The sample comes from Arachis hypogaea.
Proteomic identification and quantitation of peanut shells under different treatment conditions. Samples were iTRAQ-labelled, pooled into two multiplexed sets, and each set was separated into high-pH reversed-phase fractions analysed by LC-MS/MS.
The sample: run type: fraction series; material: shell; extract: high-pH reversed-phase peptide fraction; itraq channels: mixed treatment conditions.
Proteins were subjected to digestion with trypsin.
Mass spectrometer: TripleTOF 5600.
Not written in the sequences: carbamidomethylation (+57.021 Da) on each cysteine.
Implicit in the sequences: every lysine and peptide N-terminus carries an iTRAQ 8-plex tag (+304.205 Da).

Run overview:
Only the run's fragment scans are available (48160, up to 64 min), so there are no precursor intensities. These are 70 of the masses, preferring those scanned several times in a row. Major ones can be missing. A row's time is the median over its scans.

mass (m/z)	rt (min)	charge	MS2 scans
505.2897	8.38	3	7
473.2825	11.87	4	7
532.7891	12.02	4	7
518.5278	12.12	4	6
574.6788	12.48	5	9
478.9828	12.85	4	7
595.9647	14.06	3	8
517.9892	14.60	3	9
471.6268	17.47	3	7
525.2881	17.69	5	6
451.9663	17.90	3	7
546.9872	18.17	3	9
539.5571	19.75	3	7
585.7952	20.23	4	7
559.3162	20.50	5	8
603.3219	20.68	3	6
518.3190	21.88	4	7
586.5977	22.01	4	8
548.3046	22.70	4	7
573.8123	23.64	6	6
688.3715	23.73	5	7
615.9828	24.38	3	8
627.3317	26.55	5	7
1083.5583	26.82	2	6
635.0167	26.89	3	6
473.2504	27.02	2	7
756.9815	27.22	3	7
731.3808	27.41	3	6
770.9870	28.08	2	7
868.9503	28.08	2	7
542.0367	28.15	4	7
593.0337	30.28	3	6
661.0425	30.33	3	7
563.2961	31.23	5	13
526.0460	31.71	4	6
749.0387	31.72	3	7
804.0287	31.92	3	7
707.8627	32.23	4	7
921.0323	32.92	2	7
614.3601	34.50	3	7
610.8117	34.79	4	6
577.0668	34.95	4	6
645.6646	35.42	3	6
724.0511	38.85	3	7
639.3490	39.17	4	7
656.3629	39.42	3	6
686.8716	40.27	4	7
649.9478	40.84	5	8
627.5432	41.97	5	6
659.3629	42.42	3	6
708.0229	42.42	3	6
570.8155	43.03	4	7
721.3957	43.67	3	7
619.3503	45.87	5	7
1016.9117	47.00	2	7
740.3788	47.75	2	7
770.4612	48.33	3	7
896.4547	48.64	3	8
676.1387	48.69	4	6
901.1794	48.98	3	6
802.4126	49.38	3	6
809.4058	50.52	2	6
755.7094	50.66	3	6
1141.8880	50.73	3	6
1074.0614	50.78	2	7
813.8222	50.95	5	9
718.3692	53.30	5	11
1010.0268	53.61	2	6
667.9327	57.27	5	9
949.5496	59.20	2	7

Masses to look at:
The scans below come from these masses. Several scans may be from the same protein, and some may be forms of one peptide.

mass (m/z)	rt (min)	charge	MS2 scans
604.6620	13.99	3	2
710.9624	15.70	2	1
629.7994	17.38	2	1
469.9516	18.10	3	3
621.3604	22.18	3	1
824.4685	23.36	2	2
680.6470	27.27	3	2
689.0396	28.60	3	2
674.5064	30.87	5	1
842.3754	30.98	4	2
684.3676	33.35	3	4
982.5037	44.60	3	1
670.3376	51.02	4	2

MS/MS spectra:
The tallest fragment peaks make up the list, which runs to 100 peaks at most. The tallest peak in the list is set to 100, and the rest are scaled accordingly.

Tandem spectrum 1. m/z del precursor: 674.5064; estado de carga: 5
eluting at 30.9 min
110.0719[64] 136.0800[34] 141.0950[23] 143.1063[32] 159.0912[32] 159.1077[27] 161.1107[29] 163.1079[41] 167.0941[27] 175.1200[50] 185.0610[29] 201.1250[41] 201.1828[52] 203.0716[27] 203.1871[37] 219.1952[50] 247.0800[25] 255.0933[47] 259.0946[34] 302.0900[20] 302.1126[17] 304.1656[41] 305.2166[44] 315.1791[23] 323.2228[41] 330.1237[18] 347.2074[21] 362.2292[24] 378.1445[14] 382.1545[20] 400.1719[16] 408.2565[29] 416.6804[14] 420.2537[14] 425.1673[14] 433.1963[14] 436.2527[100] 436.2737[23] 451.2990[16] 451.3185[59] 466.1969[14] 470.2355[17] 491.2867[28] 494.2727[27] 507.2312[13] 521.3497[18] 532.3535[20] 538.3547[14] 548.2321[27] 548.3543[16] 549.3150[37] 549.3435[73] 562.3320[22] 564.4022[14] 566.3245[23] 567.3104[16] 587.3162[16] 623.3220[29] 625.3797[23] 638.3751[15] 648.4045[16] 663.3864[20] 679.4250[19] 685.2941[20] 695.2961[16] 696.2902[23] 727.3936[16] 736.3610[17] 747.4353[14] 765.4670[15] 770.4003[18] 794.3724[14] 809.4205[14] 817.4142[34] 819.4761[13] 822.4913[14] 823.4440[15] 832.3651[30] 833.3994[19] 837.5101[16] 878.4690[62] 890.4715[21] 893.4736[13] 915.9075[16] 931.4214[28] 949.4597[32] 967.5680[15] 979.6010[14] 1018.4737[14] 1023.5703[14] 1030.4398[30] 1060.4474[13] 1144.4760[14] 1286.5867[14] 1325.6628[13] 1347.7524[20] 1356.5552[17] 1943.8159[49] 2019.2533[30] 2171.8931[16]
Possible sequences:
1. MLVDDAMDIDNSEGRNPEEVHFDEER selected as M+2: 55%
2. MLVDDAMDIDNSEGRN(+0.98)PEEVHFDEER selected as M+1: 30%
3. MLVDDAMDIDN(+0.98)SEGRNPEEVHFDEER selected as M+1: 15%
Assignments (first sequence):
| m/z | ion |
|---|---|
| 110.0719 | imm. H |
| 175.1200 | y1 |
| 304.1656 | y2 |
| 408.2565 | a1 |
| 416.6804 | y6 2+ |
| 433.1963 | y3 |
| 436.2527 | b1 |
| 521.3497 | a2 |
| 548.2321 | y4 |
| 549.3435 | b2 |
| 648.4045 | b3 |
| 695.2961 | y5 |
| 832.3651 | y6 |
| 878.4690 | b5 |
| 931.4214 | y7 |
| 1286.5867 | y10 |
| 1943.8159 | y16 |

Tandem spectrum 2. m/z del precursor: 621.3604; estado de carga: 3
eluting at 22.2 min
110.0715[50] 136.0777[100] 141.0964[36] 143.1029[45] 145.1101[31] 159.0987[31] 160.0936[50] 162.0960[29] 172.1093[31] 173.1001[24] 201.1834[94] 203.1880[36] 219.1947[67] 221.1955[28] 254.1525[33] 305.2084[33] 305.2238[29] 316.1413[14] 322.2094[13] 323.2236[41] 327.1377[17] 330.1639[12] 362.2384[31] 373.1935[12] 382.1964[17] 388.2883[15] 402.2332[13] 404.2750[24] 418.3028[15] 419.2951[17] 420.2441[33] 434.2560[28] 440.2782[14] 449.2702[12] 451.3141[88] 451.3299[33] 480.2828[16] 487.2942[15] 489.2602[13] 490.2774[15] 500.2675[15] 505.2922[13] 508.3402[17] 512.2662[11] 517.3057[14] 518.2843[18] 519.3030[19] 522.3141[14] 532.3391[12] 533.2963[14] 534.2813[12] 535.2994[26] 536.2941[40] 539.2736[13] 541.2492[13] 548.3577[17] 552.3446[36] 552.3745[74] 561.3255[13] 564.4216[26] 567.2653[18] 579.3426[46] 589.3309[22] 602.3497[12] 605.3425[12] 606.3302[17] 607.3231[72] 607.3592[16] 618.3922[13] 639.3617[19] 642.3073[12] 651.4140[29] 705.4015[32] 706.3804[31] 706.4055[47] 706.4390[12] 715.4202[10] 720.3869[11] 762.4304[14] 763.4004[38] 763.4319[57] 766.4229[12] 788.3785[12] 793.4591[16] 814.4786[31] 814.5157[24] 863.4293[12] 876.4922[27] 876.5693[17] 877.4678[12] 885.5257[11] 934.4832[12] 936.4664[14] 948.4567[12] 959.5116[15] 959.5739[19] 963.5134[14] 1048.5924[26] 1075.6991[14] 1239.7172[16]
Possible sequences:
1. GSSAVGLTAYVTK: 99%
Assignments:
| m/z | ion |
|---|---|
| 136.0777 | imm. Y |
| 362.2384 | b1 |
| 449.2702 | b2 |
| 451.3141 | y1 |
| 518.2843 | b3-H2O |
| 536.2941 | b3 |
| 552.3745 | y2 |
| 589.3309 | b4-H2O |
| 706.4055 | b5 |
| 763.4319 | b6 |
| 876.4922 | b7 |
| 885.5257 | y5 |
| 1048.5924 | b9 |

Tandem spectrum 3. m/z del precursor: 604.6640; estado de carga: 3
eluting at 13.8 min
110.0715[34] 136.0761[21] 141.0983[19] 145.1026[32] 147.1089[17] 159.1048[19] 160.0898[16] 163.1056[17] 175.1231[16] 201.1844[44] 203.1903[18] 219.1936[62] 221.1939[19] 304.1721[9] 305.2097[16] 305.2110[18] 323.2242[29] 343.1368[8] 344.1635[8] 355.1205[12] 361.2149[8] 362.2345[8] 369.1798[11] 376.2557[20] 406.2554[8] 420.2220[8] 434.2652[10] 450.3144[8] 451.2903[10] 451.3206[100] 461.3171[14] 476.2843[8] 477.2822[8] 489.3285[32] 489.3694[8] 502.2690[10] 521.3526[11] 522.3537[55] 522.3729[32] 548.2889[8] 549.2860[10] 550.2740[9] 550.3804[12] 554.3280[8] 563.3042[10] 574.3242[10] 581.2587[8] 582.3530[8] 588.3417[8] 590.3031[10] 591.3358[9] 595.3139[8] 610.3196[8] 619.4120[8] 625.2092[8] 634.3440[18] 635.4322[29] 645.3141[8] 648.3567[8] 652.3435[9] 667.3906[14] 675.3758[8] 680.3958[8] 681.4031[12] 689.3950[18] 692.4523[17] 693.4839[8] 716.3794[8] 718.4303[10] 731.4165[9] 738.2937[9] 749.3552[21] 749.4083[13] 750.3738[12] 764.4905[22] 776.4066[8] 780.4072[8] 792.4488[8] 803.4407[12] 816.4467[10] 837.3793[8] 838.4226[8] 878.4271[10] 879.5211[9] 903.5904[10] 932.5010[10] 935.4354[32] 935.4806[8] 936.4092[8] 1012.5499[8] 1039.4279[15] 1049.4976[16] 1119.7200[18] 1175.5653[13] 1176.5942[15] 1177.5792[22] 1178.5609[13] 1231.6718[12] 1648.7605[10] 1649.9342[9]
Possible sequences:
1. GNSADEGLEIAK: 99%
Assignments:
| m/z | ion |
|---|---|
| 305.2110 | whole tag |
| 362.2345 | b1 |
| 451.3206 | y1 |
| 476.2843 | b2 |
| 522.3537 | y2 |
| 563.3042 | b3 |
| 634.3440 | b4 |
| 635.4322 | y3 |
| 764.4905 | y4 |
| 878.4271 | b6 |
| 935.4354 | b7 |
| 1177.5792 | b9 |
| 1231.6718 | y9-H2O |

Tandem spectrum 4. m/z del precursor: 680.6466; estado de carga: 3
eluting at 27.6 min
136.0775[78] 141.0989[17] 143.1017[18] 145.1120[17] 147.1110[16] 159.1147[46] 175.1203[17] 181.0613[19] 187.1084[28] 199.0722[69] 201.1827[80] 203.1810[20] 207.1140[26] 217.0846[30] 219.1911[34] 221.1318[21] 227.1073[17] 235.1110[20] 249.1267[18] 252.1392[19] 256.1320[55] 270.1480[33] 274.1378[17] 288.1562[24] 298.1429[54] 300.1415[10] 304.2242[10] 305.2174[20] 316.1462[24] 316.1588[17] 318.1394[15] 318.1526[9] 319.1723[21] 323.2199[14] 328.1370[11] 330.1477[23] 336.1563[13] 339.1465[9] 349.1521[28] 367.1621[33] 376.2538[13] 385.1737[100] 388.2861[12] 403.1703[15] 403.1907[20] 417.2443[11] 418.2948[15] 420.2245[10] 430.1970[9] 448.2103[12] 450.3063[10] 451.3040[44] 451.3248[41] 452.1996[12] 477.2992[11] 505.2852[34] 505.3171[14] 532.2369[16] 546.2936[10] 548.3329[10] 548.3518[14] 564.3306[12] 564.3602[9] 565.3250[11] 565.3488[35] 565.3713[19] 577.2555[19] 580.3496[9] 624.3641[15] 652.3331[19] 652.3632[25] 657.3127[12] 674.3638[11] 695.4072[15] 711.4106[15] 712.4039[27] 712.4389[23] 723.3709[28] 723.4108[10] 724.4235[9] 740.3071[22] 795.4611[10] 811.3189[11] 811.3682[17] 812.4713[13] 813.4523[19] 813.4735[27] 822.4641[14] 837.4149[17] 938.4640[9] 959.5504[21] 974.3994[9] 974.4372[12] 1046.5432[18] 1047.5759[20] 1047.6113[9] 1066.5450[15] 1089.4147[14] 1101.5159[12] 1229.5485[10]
Possible sequences:
1. AEFAVEDYAYEEGSR: 99%
Assignments:
| m/z | ion |
|---|---|
| 136.0775 | imm. Y |
| 175.1203 | y1 |
| 319.1723 | y3 |
| 376.2538 | b1 |
| 430.1970 | y4-H2O |
| 448.2103 | y4 |
| 477.2992 | a2 |
| 505.2852 | b2 |
| 577.2555 | y5 |
| 624.3641 | a3 |
| 652.3632 | b3 |
| 695.4072 | a4 |
| 723.4108 | b4 |
| 740.3071 | y6 |
| 811.3682 | y7 |
| 822.4641 | b5 |
| 974.4372 | y8 |
| 1066.5450 | b7 |

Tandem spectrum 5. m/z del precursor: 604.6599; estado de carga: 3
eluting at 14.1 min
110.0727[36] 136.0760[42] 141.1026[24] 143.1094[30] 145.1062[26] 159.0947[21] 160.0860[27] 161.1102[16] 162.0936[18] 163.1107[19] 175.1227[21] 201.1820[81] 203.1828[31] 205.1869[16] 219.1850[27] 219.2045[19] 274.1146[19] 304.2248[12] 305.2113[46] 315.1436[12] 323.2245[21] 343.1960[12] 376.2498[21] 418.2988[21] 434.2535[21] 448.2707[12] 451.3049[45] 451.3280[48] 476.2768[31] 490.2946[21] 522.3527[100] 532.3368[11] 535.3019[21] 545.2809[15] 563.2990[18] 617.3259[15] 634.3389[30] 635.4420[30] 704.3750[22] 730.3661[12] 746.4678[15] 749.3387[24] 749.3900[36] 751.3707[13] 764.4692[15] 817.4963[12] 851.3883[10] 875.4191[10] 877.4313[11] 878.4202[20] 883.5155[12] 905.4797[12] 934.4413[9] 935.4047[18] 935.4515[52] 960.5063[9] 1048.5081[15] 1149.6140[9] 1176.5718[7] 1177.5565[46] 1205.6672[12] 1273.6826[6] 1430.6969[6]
Same precursor as scan 3 and at about the same time. Shared peaks include that scan's b2, b3, b4, b6, b7, b9, y2 and y3.
Possible sequences:
1. GNSADEGLEIAK: 99%
Assignments:
| m/z | ion |
|---|---|
| 305.2113 | whole tag |
| 448.2707 | a2 |
| 476.2768 | b2 |
| 522.3527 | y2 |
| 535.3019 | a3 |
| 563.2990 | b3 |
| 617.3259 | b4-NH3 |
| 634.3389 | b4 |
| 635.4420 | y3 |
| 746.4678 | y4-H2O |
| 764.4692 | y4 |
| 878.4202 | b6 |
| 935.4515 | b7 |
| 1048.5081 | b8 |
| 1177.5565 | b9 |

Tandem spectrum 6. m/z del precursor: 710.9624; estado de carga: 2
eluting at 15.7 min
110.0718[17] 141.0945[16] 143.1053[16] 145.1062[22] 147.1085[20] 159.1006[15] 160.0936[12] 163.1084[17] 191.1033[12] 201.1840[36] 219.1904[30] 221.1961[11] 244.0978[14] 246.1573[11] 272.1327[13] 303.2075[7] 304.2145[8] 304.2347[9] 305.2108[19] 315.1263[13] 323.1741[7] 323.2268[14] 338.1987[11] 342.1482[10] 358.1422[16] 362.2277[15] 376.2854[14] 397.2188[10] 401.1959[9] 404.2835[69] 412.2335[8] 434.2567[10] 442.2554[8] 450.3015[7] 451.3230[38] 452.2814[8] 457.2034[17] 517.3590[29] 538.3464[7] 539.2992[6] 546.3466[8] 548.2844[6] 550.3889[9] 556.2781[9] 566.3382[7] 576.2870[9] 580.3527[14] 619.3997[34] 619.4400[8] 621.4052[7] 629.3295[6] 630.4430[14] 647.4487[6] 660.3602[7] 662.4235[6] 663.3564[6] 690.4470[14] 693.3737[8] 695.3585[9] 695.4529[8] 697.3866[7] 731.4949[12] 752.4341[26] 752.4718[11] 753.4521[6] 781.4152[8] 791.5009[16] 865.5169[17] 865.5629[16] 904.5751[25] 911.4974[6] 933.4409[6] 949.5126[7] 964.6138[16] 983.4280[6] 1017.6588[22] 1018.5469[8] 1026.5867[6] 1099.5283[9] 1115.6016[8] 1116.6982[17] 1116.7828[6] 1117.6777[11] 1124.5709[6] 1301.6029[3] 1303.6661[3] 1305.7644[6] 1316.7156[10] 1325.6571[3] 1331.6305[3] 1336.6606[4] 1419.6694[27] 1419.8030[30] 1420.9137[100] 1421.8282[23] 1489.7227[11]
Possible sequences:
1. VIITAPAK: 99%
Assignments:
| m/z | ion |
|---|---|
| 305.2108 | whole tag |
| 376.2854 | a1 |
| 404.2835 | b1 |
| 451.3230 | y1 |
| 517.3590 | b2 |
| 619.3997 | y3 |
| 630.4430 | b3 |
| 690.4470 | y4 |
| 731.4949 | b4 |
| 791.5009 | y5 |
| 904.5751 | y6 |
| 1017.6588 | y7 |

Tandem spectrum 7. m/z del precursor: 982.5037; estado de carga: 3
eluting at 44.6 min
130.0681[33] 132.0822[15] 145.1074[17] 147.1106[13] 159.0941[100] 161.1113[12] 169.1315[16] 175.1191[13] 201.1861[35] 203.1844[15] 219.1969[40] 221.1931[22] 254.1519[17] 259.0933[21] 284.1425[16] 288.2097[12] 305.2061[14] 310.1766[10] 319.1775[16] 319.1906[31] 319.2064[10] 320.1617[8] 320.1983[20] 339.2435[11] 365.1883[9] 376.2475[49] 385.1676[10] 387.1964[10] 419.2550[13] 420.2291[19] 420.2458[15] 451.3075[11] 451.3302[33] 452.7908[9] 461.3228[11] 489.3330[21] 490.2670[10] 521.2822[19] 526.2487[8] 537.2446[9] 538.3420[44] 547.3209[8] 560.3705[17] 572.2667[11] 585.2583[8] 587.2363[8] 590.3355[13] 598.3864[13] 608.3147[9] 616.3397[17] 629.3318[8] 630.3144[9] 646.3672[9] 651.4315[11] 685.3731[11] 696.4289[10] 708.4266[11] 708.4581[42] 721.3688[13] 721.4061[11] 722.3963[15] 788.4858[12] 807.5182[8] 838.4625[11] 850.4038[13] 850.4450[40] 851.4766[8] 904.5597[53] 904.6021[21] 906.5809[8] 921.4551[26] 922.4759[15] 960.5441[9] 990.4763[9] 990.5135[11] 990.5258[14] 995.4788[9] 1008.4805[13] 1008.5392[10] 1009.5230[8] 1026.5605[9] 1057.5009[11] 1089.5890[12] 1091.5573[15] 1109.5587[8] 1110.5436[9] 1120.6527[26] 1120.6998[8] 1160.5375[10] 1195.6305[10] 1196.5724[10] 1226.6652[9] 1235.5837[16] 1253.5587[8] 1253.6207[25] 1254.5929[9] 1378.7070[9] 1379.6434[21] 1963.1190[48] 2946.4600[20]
Possible sequences:
1. DTSLEASTSGWSWISEPVGISK: 99%
Assignments:
| m/z | ion |
|---|---|
| 159.0941 | imm. W |
| 420.2458 | b1 |
| 452.7908 | y6 2+ |
| 521.2822 | b2 |
| 538.3420 | y2 |
| 608.3147 | b3 |
| 651.4315 | y3 |
| 708.4581 | y4 |
| 721.4061 | b4 |
| 807.5182 | y5 |
| 838.4625 | y12-NH3 2+ |
| 850.4450 | b5 |
| 904.5597 | y6 |
| 990.5135 | b7-H2O |
| 1091.5573 | b8-H2O |
| 1109.5587 | b8 |
| 1120.6527 | y8 |
| 1196.5724 | b9 |
| 1235.5837 | b10-H2O |
| 1253.6207 | b10 |

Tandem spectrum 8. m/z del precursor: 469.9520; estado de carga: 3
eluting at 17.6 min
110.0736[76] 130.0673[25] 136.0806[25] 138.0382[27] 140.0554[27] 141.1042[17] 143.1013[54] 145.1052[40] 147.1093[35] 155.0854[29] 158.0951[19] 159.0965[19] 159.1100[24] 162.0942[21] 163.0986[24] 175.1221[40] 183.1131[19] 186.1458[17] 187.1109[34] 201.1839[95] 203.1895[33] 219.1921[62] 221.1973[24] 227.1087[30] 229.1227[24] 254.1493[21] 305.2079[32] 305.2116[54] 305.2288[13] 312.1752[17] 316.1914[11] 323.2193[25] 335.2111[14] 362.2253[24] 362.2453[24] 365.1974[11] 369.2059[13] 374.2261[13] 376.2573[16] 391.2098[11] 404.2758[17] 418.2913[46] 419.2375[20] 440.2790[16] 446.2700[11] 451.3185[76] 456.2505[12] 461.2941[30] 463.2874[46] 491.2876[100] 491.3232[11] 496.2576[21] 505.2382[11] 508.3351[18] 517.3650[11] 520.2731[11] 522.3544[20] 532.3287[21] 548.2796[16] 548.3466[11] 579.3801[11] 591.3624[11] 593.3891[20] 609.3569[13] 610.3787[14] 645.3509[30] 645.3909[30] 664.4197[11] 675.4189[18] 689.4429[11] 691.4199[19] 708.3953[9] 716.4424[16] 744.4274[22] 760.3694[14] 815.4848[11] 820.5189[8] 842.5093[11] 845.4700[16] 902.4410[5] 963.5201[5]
Possible sequences:
1. WPGVAAAK: 90%
Assignments:
| m/z | ion |
|---|---|
| 305.2116 | whole tag |
| 451.3185 | y1 |
| 491.2876 | b1 |
| 522.3544 | y2 |
| 593.3891 | y3 |
| 664.4197 | y4 |
| 744.4274 | b4 |
| 815.4848 | b5 |
| 820.5189 | y6 |

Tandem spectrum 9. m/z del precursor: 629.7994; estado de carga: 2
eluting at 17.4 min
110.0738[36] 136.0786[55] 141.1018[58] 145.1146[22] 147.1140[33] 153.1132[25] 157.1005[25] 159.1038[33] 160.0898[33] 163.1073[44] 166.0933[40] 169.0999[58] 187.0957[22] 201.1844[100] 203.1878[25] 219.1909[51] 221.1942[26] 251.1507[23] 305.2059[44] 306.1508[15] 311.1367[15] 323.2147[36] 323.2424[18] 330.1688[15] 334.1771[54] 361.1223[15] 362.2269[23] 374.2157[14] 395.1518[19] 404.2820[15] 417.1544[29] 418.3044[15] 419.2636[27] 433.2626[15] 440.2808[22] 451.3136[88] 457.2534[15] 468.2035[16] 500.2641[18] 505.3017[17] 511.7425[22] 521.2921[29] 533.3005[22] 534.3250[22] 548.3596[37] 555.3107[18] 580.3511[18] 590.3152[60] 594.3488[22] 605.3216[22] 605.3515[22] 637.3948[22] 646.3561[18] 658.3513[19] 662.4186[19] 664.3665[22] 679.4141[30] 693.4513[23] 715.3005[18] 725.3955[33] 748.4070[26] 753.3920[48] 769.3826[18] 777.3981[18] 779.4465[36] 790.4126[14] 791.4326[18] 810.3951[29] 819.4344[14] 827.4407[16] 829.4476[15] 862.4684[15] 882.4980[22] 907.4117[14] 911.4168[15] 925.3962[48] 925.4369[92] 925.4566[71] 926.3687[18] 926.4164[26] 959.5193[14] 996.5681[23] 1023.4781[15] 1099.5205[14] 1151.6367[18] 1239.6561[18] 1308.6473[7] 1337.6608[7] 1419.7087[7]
Possible sequences:
1. GGGGGYGDPAF: 99%
Assignments:
| m/z | ion |
|---|---|
| 136.0786 | imm. Y |
| 334.1771 | y3 |
| 362.2269 | b1 |
| 419.2636 | b2 |
| 505.3017 | a4 |
| 533.3005 | b4 |
| 590.3152 | b5 |
| 725.3955 | a6 |
| 753.3920 | b6 |
| 810.3951 | b7 |
| 907.4117 | b8-H2O |
| 925.4369 | b8 |

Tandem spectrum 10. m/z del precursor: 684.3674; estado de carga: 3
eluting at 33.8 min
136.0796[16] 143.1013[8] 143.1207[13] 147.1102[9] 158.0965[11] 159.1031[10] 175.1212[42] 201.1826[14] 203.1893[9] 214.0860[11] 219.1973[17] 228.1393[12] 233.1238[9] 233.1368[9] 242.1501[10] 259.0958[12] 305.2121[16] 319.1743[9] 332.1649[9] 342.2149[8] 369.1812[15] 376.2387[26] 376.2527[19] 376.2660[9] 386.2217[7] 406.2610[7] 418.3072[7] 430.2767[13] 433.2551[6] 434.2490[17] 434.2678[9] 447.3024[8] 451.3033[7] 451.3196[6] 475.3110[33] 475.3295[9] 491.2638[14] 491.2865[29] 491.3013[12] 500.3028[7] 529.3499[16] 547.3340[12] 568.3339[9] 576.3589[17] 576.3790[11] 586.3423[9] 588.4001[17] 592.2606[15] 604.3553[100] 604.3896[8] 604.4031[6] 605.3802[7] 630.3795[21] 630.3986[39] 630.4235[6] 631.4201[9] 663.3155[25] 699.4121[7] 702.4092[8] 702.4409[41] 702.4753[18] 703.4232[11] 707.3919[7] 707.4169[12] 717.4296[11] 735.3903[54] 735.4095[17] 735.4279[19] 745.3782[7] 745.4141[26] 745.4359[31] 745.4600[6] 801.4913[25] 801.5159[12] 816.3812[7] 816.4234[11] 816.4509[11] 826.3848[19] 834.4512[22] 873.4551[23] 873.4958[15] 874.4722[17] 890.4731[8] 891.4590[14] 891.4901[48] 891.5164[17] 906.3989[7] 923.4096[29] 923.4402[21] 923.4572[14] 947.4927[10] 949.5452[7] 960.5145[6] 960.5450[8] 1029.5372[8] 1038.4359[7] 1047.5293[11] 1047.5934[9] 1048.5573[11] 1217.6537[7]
Possible sequences:
1. AVINVIVDPYAGSESGR: 99%
Assignments:
| m/z | ion |
|---|---|
| 175.1212 | y1 |
| 305.2121 | whole tag |
| 319.1743 | y3 |
| 376.2527 | b1 |
| 475.3110 | b2 |
| 588.4001 | b3 |
| 592.2606 | y6 |
| 663.3155 | y7 |
| 702.4409 | b4 |
| 801.5159 | b5 |
| 826.3848 | y8 |
| 906.3989 | y9-NH3 |
| 923.4096 | y9 |
| 1038.4359 | y10 |

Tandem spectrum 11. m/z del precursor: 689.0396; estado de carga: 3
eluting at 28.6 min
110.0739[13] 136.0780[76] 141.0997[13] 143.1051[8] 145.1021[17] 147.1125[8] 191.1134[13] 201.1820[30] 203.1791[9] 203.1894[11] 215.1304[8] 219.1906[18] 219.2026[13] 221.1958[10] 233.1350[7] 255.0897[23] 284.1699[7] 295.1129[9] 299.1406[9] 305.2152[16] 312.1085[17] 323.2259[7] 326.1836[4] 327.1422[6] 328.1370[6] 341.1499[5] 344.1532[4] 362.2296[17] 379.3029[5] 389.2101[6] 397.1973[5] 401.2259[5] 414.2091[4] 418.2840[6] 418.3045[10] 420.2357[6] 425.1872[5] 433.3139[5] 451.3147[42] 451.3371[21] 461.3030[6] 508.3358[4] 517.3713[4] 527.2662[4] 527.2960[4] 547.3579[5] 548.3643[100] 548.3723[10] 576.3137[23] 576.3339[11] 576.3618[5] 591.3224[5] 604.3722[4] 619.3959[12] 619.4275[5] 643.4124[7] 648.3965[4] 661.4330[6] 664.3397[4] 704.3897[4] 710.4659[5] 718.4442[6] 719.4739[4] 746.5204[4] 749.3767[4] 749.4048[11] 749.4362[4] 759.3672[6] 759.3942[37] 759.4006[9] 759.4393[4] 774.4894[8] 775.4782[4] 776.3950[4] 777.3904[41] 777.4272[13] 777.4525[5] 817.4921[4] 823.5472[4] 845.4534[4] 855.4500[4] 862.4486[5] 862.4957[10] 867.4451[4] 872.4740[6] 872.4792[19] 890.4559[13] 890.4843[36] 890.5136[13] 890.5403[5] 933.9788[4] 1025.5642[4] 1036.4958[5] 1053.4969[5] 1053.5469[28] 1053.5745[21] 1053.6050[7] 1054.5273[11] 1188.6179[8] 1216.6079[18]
Possible sequences:
1. GVDNSIYYMVAPK: 99%
Assignments:
| m/z | ion |
|---|---|
| 136.0780 | imm. Y |
| 362.2296 | b1 |
| 433.3139 | a2 |
| 451.3147 | y1 |
| 461.3030 | b2 |
| 548.3723 | y2 |
| 576.3339 | b3 |
| 619.3959 | y3 |
| 749.4048 | a5 |
| 759.3942 | b5-H2O |
| 777.3904 | b5 |
| 872.4792 | b6-H2O |
| 890.4843 | b6 |
| 1053.5469 | b7 |
| 1188.6179 | a8 |
| 1216.6079 | b8 |

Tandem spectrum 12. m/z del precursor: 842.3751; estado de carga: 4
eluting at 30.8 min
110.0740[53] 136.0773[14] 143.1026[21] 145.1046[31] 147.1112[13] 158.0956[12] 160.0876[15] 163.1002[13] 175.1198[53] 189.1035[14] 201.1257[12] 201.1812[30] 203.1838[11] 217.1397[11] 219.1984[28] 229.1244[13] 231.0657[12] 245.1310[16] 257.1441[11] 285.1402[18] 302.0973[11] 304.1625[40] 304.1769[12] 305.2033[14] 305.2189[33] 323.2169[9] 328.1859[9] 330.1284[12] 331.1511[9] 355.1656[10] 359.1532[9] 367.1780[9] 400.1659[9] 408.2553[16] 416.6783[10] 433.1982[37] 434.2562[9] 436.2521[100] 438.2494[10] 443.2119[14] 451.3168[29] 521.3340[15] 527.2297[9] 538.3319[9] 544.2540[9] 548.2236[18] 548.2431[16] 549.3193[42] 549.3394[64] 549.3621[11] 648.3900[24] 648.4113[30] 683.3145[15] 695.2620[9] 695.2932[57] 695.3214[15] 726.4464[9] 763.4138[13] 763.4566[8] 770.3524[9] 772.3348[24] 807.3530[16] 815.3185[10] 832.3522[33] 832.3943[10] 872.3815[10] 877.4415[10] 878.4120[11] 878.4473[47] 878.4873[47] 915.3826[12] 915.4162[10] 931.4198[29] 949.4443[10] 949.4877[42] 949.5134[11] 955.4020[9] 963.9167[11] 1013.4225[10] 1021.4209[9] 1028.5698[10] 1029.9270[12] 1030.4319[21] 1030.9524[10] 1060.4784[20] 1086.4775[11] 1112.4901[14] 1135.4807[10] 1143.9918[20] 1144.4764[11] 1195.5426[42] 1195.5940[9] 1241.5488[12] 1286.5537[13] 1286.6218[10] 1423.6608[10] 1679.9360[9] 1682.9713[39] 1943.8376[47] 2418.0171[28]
Possible sequences:
1. MLVDDAMDIDNSEGRNPEEVHFDEER: 99%
Assignments:
| m/z | ion |
|---|---|
| 110.0740 | imm. H |
| 175.1198 | y1 |
| 302.0973 | int DDA |
| 304.1625 | y2 |
| 328.1859 | int LVD |
| 330.1284 | int VDD |
| 408.2553 | a1 |
| 416.6783 | y6 2+ |
| 433.1982 | y3 |
| 436.2521 | b1 |
| 443.2119 | int LVDD |
| 521.3340 | a2 |
| 548.2236 | y4 |
| 549.3394 | b2 |
| 648.4113 | b3 |
| 695.2932 | y5 |
| 763.4138 | b4 |
| 770.3524 | y12-NH3 2+ |
| 807.3530 | y13 2+ |
| 815.3185 | y6-NH3 |
| 832.3522 | y6 |
| 878.4473 | b5 |
| 915.4162 | y15 2+ |
| 931.4198 | y7 |
| 949.4877 | b6 |
| 963.9167 | y16-NH3 2+ |
| 1021.4209 | y17-NH3 2+ |
| 1029.9270 | y17 2+ |
| 1030.4319 | y17 2+ iso1 |
| 1060.4784 | y8 |
| 1086.4775 | y18 2+ |
| 1135.4807 | y19-NH3 2+ |
| 1143.9918 | y19 2+ |
| 1195.5426 | b8 |
| 1286.5537 | y10 |
| 1423.6608 | b10 |
| 1943.8376 | y16 |
| 2418.0171 | y20 |

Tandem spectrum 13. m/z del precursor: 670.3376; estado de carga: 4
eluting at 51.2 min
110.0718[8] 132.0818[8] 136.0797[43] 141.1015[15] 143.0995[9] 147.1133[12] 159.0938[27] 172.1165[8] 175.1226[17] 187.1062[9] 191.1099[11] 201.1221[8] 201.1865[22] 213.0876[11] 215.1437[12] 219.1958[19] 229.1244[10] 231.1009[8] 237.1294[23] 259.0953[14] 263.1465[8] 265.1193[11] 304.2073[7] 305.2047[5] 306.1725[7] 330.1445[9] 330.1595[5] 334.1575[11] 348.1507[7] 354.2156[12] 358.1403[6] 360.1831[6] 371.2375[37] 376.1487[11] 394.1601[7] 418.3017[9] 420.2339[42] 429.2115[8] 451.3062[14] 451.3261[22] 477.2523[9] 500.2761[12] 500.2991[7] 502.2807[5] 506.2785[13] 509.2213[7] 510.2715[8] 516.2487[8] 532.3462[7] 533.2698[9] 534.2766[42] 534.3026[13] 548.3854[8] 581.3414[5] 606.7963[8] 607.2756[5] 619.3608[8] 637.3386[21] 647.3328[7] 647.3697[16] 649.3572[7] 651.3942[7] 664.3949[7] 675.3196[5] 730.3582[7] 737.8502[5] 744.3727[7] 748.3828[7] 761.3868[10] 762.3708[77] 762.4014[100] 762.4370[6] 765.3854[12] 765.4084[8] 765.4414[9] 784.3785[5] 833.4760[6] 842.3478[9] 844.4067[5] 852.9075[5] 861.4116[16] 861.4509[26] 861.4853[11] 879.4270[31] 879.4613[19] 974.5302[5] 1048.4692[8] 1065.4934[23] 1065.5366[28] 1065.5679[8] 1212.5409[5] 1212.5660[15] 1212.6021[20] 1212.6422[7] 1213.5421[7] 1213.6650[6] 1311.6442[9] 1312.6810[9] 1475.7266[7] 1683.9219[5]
Possible sequences:
1. DGGLDVIETYVFWNQHEPVR: 99%
Assignments:
| m/z | ion |
|---|---|
| 110.0718 | imm. H |
| 159.0938 | imm. W |
| 354.2156 | y3-NH3 |
| 371.2375 | y3 |
| 376.1487 | int ETY-H2O |
| 394.1601 | int ETY |
| 420.2339 | b1 |
| 477.2523 | b2 |
| 500.2761 | y4 |
| 506.2785 | a3 |
| 533.2698 | y8 2+ |
| 534.2766 | b3 |
| 606.7963 | y9 2+ |
| 637.3386 | y5 |
| 647.3328 | y10-H2O 2+ |
| 647.3697 | b4 |
| 737.8502 | y11 2+ |
| 744.3727 | b5-H2O |
| 748.3828 | y6-NH3 |
| 762.4014 | b5 |
| 765.4084 | y6 |
| 844.4067 | y13-NH3 2+ |
| 852.9075 | y13 2+ |
| 861.4116 | y7-H2O |
| 861.4509 | b6 |
| 879.4270 | y7 |
| 974.5302 | b7 |
| 1048.4692 | y8-NH3 |
| 1065.5366 | y8 |
| 1212.6021 | y9 |
| 1311.6442 | y10 |

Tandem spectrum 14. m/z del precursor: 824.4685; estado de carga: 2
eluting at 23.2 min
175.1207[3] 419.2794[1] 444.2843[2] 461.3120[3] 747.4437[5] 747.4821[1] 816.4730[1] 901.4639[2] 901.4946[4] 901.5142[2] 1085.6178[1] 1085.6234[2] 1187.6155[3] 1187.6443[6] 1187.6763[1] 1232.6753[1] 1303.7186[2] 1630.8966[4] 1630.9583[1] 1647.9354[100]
Possible sequences:
1. RPVEDIAFAVAR: 65%
2. RPVEDLAFAVAR: 35%
Assignments (first sequence):
| m/z | ion |
|---|---|
| 175.1207 | y1 |
| 461.3120 | b1 |
| 747.4437 | y7 |
| 901.5142 | b5 |
| 1085.6234 | b7 |
| 1187.6443 | y11 |
| 1232.6753 | b8 |
| 1303.7186 | b9 |
| 1647.9354 | precursor |

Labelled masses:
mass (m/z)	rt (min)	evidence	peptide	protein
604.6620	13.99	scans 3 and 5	GNSADEGLEIAK	DEAD-box ATP-dependent RNA helicase (A0A444YEL8)
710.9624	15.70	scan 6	VIITAPAK	Glyceraldehyde-3-phosphate dehydrogenase (A0A445CD15)
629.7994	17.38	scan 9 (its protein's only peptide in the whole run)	GGGGGYGDPAF	RRM domain-containing protein (A0A444YN73) (rests on one peptide)
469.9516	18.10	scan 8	WPGVAAAK	Glyceraldehyde-3-phosphate dehydrogenase (A0A445CD15)
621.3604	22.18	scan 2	GSSAVGLTAYVTK	DNA replication licensing factor MCM4 (A0A445E2W4)
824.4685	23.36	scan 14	RPVEDIAFAVAR (I or L uncertain)	Beta-galactosidase (A0A445BVV8)
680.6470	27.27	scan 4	AEFAVEDYAYEEGSR	DEAD-box ATP-dependent RNA helicase (A0A444YEL8)
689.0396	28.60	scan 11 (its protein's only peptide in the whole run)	GVDNSIYYMVAPK	isoamylase (A0A444ZZS4) (rests on one peptide)
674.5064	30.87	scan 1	MLVDDAMDIDNSEGRNPEEVHFDEER selected as M+2 (uncertain)	DNA replication licensing factor MCM4 (A0A445E2W4)
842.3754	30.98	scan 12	MLVDDAMDIDNSEGRNPEEVHFDEER	DNA replication licensing factor MCM4 (A0A445E2W4)
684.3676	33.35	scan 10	AVINVIVDPYAGSESGR	2-hydroxyacyl-CoA lyase (A0A444YYV3)
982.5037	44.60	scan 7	DTSLEASTSGWSWISEPVGISK	Beta-galactosidase (A0A445BVV8)
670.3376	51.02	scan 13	DGGLDVIETYVFWNQHEPVR	Beta-galactosidase (A0A445BVV8)

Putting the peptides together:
- Scans 1, 2 and 12: 2 peptides of DNA replication licensing factor MCM4 (Ahy_A03g016326, A0A445E2W4). These scans cover residues 392-417 and 507-519 of its 839 residues.
- Scans 3, 4 and 5: 2 peptides of DEAD-box ATP-dependent RNA helicase (Ahy_B07g088496, A0A444YEL8). These scans cover residues 81-107 of its 683 residues.
- Scans 6 and 8: 2 peptides of Glyceraldehyde-3-phosphate dehydrogenase (Ahy_A07g034900, A0A445CD15). These scans cover residues 203-210 and 422-429 of its 452 residues.
- Scans 7, 13 and 14: 3 peptides of Beta-galactosidase (Ahy_A08g039298, A0A445BVV8). These scans cover residues 84-103, 285-296 and 450-471 of its 865 residues.